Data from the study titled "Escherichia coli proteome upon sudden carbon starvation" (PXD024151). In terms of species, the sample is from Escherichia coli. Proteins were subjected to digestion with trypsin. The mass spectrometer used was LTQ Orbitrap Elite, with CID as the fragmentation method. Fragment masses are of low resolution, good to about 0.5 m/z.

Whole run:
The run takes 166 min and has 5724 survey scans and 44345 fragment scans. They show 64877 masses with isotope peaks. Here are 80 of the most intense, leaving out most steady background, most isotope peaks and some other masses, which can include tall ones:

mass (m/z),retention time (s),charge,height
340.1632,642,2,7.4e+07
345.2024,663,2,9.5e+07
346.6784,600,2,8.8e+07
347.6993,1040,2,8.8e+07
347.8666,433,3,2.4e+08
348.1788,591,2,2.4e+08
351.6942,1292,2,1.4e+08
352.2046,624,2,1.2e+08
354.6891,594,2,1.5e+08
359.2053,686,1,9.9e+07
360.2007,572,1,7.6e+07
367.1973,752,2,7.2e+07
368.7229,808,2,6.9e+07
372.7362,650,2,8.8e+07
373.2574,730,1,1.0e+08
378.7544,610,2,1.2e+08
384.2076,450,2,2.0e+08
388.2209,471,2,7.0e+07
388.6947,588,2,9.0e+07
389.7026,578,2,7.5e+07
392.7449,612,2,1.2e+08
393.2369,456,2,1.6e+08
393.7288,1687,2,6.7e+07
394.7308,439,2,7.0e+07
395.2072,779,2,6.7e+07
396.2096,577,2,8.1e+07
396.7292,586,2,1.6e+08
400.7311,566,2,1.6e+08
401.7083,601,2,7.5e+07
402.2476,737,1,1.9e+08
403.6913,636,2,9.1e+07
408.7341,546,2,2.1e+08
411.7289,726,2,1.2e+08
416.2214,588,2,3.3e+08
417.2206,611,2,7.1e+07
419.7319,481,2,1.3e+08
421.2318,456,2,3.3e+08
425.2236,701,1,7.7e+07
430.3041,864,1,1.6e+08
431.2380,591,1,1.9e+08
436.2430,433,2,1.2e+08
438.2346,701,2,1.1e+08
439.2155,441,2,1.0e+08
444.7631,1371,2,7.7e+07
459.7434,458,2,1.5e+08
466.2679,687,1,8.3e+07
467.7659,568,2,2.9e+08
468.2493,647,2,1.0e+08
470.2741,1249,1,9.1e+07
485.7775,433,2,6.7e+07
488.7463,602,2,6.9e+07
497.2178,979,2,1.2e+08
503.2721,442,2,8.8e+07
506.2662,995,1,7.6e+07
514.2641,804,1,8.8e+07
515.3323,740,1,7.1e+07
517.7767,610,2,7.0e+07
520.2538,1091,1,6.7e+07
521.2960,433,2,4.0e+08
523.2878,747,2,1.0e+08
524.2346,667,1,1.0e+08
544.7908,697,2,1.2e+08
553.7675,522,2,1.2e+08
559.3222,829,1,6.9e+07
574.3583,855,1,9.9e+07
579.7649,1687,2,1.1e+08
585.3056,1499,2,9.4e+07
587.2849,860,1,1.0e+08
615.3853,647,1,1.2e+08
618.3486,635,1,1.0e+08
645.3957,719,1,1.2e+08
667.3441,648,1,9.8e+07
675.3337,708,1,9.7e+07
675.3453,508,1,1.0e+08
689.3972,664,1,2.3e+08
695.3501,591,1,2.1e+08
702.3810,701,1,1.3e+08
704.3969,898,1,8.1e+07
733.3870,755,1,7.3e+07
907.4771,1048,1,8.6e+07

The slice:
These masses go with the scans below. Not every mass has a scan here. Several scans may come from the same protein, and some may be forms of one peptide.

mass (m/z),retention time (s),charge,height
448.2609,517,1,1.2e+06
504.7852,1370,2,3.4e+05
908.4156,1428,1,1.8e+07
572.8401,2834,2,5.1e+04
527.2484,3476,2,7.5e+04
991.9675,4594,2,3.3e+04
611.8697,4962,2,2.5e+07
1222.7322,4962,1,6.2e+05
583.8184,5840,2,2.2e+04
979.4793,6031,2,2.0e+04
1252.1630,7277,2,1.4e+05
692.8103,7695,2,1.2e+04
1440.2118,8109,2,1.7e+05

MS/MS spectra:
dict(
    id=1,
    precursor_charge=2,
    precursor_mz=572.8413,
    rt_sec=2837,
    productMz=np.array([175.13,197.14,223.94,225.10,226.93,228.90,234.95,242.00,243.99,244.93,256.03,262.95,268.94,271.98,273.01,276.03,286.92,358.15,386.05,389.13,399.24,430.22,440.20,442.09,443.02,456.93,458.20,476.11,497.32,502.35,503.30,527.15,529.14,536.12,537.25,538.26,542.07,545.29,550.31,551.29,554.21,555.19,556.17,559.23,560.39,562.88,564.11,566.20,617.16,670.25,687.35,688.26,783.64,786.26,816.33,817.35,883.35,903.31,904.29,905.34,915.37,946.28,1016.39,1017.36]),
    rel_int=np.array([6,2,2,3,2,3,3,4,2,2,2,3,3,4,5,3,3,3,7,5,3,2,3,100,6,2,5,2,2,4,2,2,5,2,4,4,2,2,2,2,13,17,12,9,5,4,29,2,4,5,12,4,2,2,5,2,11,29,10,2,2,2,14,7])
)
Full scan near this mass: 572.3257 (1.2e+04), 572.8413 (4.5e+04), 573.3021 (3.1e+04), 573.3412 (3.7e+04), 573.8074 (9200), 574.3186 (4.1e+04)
Peptide: KLSEQGLITR 99%
Peak labels:
175.13,y1
225.10,b2-NH3
242.00,b2
276.03,y2
389.13,y3
440.20,b4-H2O
458.20,b4
502.35,y4
503.30,y4 M+1
559.23,y5
670.25,y6-NH3
687.35,y6
688.26,y6 M+1
816.33,y7
817.35,y7 M+1
903.31,y8
904.29,y8 M+1
1016.39,y9
1017.36,y9 M+1

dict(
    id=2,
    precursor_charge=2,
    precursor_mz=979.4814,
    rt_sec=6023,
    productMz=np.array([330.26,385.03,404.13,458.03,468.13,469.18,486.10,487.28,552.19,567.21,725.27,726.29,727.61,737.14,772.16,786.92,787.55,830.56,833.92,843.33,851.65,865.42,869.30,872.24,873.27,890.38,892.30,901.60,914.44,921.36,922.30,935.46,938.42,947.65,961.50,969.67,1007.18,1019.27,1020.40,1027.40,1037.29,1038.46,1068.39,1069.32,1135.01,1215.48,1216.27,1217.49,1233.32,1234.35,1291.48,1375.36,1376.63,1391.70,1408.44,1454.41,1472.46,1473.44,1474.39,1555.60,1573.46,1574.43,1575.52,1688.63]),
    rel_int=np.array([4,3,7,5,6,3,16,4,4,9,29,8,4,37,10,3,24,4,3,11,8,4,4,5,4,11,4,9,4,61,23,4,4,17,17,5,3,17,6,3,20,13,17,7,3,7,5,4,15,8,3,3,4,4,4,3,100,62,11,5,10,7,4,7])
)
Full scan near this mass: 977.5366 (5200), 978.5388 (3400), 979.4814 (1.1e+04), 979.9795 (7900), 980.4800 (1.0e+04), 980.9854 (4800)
Peptide: GVVETPC(cam)FM(ox)PVGTYGTVK 99%
Peak labels:
385.03,b4
404.13,y4
458.03,a5
468.13,b5-H2O
486.10,b5
487.28,b5 M+1
567.21,y5
725.27,y7
726.29,y7 M+1
737.14,y13^2+
787.55,y14^2+
872.24,b8-H2O
890.38,b8
892.30,y16-H2O^2+
901.60,y16^2+
921.36,y9
922.30,y9 M+1
1019.27,b9-H2O
1020.40,b9-H2O M+1
1037.29,b9
1038.46,b9 M+1
1068.39,y10
1069.32,y10 M+1
1233.32,b11
1234.35,b11 M+1
1375.36,y12
1472.46,y13
1473.44,y13 M+1
1555.60,y14-H2O
1573.46,y14
1574.43,y14 M+1

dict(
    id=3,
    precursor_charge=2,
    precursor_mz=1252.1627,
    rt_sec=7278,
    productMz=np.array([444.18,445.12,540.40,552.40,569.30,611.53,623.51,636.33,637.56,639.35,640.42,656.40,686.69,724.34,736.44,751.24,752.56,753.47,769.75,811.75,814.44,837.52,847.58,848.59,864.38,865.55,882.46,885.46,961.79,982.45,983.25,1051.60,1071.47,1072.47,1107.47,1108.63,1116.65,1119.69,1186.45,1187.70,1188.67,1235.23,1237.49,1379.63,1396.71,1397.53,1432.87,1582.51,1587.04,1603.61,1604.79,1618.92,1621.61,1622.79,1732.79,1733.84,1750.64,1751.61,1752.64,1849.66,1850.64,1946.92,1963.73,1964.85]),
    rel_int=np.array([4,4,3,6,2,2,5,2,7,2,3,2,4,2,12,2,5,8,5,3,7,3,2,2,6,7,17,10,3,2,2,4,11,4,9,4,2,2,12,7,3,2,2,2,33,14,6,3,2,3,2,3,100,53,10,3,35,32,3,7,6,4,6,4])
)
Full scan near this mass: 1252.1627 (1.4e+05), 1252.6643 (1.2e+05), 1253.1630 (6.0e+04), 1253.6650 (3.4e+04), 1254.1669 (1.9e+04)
Peptide: IAELLNVEPQPLDGEAQELTPAR 50%; else IAELLNVEPQPLDGEAQEITPAR 50%
Mass alone cannot separate the I and L versions.
Peak labels (top candidate):
444.18,y4
540.40,b5
636.33,b6-H2O
736.44,b7-NH3
753.47,b7
814.44,y7
864.38,b8-H2O
865.55,b8-NH3
882.46,b8
885.46,y8
1071.47,y10
1072.47,y10 M+1
1107.47,b10
1108.63,b10 M+1
1186.45,y11
1379.63,y13-NH3
1396.71,y13
1397.53,y13 M+1
1432.87,b13
1603.61,y15-H2O
1618.92,b15
1621.61,y15
1622.79,y15 M+1
1732.79,y16-H2O
1750.64,y16
1751.61,y16 M+1

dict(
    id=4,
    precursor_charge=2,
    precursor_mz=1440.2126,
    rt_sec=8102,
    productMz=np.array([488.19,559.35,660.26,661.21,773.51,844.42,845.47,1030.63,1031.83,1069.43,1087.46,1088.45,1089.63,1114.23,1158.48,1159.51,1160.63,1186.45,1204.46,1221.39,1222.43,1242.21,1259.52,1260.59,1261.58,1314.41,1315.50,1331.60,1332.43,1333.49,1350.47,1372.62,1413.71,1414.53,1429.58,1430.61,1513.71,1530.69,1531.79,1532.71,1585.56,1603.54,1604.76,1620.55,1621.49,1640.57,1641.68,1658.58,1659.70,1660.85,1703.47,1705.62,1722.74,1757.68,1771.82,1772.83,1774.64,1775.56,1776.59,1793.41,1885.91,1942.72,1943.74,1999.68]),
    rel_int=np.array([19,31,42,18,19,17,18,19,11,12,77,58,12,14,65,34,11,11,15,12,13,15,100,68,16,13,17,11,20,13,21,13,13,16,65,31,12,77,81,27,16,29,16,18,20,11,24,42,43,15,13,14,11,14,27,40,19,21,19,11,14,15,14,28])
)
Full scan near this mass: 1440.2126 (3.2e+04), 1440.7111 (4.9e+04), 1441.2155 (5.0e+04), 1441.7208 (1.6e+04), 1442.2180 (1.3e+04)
Peptide: TYDSADLNGGNLQTGLTAGGEALTAVANGK 99%
Peak labels:
488.19,y5
559.35,y6
660.26,y7
661.21,y7 M+1
844.42,y9
1069.43,y12-H2O
1087.46,y12
1088.45,y12 M+1
1114.23,y24^2+
1158.48,y13
1159.51,y13 M+1
1204.46,b12-NH3
1221.39,b12
1259.52,y14
1260.59,y14 M+1
1331.60,b13-H2O
1332.43,b13-NH3
1333.49,b13-NH3 M+1
1372.62,y15
1429.58,y16
1430.61,y16 M+1
1513.71,y17-NH3
1530.69,y17
1531.79,y17 M+1
1603.54,b16-NH3
1620.55,b16
1621.49,b16 M+1
1641.68,y18-NH3
1658.58,y18
1659.70,y18 M+1
1771.82,y19
1774.64,b18-H2O
1775.56,b18-H2O M+1
1885.91,y20

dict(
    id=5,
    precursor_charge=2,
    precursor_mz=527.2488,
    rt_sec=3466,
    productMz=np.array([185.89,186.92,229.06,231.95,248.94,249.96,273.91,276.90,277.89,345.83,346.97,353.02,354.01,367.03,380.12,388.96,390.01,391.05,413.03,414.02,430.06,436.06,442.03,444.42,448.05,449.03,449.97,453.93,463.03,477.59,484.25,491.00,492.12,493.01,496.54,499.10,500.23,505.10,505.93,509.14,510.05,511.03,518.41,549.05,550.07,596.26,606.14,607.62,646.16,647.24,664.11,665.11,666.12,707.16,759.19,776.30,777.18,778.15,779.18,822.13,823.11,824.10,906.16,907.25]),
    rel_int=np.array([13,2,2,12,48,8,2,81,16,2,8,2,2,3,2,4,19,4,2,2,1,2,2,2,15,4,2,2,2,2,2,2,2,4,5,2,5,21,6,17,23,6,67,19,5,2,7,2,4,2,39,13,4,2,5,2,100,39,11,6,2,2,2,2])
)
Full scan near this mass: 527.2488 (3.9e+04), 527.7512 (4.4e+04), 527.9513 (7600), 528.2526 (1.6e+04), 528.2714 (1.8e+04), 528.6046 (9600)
Peptide: FELDTTDGR 99%
Peak labels:
231.95,y2
248.94,a2
276.90,b2
346.97,y3
390.01,b3
391.05,b3 M+1
448.05,y4
449.03,y4 M+1
505.10,b4
505.93,b4 M+1
518.41,prec-H2O^2+
549.05,y5
550.07,y5 M+1
606.14,b5
646.16,y6-H2O
647.24,y6-H2O M+1
664.11,y6
665.11,y6 M+1
707.16,b6
759.19,y7-H2O
777.18,y7
778.15,y7 M+1
822.13,b7
823.11,b7 M+1
906.16,y8

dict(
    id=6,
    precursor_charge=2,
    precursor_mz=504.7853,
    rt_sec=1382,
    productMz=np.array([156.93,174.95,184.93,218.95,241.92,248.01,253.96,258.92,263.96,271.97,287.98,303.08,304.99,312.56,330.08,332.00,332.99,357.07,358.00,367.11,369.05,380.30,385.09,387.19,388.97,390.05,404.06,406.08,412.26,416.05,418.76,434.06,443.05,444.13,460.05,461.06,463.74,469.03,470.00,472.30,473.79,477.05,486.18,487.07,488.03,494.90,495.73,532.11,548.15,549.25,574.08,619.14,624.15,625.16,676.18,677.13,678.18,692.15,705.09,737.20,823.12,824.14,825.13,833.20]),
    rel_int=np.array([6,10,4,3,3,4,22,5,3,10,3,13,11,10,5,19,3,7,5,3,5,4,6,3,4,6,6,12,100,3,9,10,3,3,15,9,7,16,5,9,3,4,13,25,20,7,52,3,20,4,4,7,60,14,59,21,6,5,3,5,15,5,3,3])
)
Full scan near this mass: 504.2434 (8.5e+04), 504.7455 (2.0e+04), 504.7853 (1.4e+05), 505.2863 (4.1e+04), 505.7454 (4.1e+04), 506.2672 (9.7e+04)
Peptide: ATVLPHGTGR 99%
Peak labels:
156.93,y1-H2O
174.95,y1
253.96,b3-H2O
271.97,b3
312.56,y6^2+
357.07,a4
367.11,b4-H2O
385.09,b4
390.05,y4
418.76,y8^2+
469.03,y9^2+
495.73,prec-H2O^2+
619.14,b6
624.15,y6
625.16,y6 M+1
676.18,b7
677.13,b7 M+1
737.20,y7

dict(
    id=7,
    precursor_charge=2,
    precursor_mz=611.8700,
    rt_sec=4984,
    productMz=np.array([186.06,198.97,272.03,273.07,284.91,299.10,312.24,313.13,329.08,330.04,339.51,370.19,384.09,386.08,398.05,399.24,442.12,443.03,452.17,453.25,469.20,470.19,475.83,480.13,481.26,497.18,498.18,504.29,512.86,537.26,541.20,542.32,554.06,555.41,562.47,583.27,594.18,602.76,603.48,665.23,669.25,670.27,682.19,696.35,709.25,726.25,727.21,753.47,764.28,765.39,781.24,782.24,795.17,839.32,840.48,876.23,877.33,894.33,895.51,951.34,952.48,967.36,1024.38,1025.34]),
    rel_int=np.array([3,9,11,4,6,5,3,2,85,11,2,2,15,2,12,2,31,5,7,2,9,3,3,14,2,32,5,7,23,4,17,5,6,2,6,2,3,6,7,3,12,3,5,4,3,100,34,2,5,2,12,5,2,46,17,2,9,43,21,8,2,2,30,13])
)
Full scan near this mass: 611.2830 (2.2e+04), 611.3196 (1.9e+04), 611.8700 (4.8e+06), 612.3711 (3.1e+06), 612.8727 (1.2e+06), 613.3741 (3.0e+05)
Peptide: VVGQLGQVLGPR 99%
Peak labels:
198.97,b2
272.03,y2
329.08,y3
384.09,b4
442.12,y4
443.03,y4 M+1
469.20,a5
480.13,b5-NH3
481.26,b5-NH3 M+1
497.18,b5
498.18,b5 M+1
512.86,y10^2+
541.20,y5
542.32,y5 M+1
602.76,prec-H2O^2+
665.23,b7-NH3
669.25,y6
670.27,y6 M+1
682.19,b7
709.25,y7-NH3
726.25,y7
727.21,y7 M+1
764.28,b8-NH3
765.39,b8-NH3 M+1
781.24,b8
782.24,b8 M+1
839.32,y8
840.48,y8 M+1
877.33,b9-NH3
894.33,b9
895.51,b9 M+1
951.34,b10
952.48,b10 M+1
967.36,y9
1024.38,y10
1025.34,y10 M+1

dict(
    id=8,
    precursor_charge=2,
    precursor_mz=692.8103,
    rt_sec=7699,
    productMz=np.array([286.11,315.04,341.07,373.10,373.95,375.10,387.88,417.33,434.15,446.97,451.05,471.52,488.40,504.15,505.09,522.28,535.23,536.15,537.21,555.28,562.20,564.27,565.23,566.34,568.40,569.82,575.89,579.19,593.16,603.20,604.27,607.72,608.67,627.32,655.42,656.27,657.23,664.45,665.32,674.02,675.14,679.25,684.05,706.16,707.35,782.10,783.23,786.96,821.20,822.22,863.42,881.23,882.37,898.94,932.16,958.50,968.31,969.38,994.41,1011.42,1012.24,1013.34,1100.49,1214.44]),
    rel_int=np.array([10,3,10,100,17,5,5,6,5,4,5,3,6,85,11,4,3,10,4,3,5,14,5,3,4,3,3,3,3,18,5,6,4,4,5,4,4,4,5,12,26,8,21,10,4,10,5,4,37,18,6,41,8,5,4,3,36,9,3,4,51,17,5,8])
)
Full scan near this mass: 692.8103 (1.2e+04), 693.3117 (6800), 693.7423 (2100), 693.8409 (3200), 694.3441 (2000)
Peptide: GIDMFDCVMPTR 99%
Peak labels:
286.11,b3
373.10,y3
373.95,y3 M+1
504.15,y4
505.09,y4 M+1
536.15,a5
564.27,b5
565.23,b5 M+1
603.20,y5
604.27,y5 M+1
607.72,y10^2+
679.25,b6
706.16,y6
707.35,y6 M+1
782.10,b7
783.23,b7 M+1
821.20,y7
822.22,y7 M+1
881.23,b8
882.37,b8 M+1
968.31,y8
969.38,y8 M+1
994.41,b9-H2O
1012.24,b9
1013.34,b9 M+1
1214.44,y10

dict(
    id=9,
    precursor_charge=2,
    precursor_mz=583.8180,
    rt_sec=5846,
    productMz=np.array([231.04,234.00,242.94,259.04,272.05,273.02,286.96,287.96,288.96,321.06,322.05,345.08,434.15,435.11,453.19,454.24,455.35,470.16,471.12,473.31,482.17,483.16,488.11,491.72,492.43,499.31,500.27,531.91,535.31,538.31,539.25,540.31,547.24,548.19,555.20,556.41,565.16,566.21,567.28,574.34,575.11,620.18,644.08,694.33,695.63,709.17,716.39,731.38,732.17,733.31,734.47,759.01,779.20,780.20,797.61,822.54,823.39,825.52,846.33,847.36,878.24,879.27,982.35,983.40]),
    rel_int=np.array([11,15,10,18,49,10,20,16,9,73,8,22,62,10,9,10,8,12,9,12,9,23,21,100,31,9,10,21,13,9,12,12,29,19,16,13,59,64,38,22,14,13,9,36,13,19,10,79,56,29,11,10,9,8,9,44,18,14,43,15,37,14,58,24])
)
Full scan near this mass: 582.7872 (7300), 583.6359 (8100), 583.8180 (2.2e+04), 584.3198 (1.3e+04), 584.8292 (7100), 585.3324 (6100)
Peptide: ALC(cam)QFILSSK 99%
Peak labels:
234.00,y2
321.06,y3
345.08,b3
434.15,y4
435.11,y4 M+1
491.72,y8^2+
547.24,y5
620.18,b5
694.33,y6
822.54,y7
823.39,y7 M+1
846.33,b7
847.36,b7 M+1
982.35,y8
983.40,y8 M+1

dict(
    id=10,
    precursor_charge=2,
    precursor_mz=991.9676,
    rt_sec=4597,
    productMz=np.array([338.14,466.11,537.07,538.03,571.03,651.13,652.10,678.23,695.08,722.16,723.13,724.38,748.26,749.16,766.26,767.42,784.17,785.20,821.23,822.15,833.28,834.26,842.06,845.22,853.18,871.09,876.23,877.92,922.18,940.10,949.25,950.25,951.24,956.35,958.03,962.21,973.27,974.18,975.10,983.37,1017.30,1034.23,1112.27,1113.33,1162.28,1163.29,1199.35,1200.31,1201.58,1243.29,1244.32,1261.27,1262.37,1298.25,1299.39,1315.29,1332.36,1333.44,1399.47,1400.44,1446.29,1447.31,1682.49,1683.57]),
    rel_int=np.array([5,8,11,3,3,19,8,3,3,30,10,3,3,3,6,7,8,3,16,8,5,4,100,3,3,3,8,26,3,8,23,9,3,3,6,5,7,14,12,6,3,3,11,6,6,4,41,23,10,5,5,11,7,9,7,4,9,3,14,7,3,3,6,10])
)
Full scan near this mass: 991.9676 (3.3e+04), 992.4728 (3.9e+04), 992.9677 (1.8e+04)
Peptide: NDAPGETVSYQVANAQYR 99%
Peak labels:
466.11,y3
537.07,y4
538.03,y4 M+1
651.13,y5
652.10,y5 M+1
722.16,y6
723.13,y6 M+1
766.26,b8-H2O
784.17,b8
785.20,b8 M+1
821.23,y7
822.15,y7 M+1
842.06,y15^2+
853.18,b9-H2O
871.09,b9
949.25,y8
950.25,y8 M+1
1017.30,b10-NH3
1034.23,b10
1112.27,y9
1113.33,y9 M+1
1162.28,b11
1163.29,b11 M+1
1199.35,y10
1200.31,y10 M+1
1243.29,b12-H2O
1244.32,b12-NH3
1261.27,b12
1262.37,b12 M+1
1298.25,y11
1299.39,y11 M+1
1315.29,b13-NH3
1332.36,b13
1333.44,b13 M+1
1399.47,y12
1400.44,y12 M+1
1446.29,b14
1447.31,b14 M+1
1682.49,y15

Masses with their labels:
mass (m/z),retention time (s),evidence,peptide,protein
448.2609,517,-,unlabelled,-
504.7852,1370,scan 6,ATVLPHGTGR,rplA
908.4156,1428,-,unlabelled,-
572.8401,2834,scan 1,KLSEQGLITR,csqR
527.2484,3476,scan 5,FELDTTDGR,tgt
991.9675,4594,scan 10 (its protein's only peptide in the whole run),NDAPGETVSYQVANAQYR,yqiB (rests on one peptide)
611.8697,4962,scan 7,VVGQLGQVLGPR,rplA
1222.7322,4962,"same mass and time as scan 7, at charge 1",VVGQLGQVLGPR,rplA
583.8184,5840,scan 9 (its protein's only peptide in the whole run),ALC(cam)QFILSSK,yqeG (rests on one peptide)
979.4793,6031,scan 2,GVVETPC(cam)FM(ox)PVGTYGTVK,tgt
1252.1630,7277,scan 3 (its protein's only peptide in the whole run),IAELLNVEPQPLDGEAQELTPAR (I or L uncertain),rsxB (rests on one peptide)
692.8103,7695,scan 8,GIDMFDCVMPTR,tgt
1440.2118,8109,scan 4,TYDSADLNGGNLQTGLTAGGEALTAVANGK,fliC

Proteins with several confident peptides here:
- Scans 2, 5 and 8: 3 peptides of Queuine tRNA-ribosyltransferase (tgt, P0A849). These scans cover residues 3-11, 22-39 and 259-270 of its 375 residues.
- Scans 6 and 7: 2 peptides of Large ribosomal subunit protein uL1 (rplA, P0A7L2). These scans cover residues 62-71 and 123-134 of its 234 residues.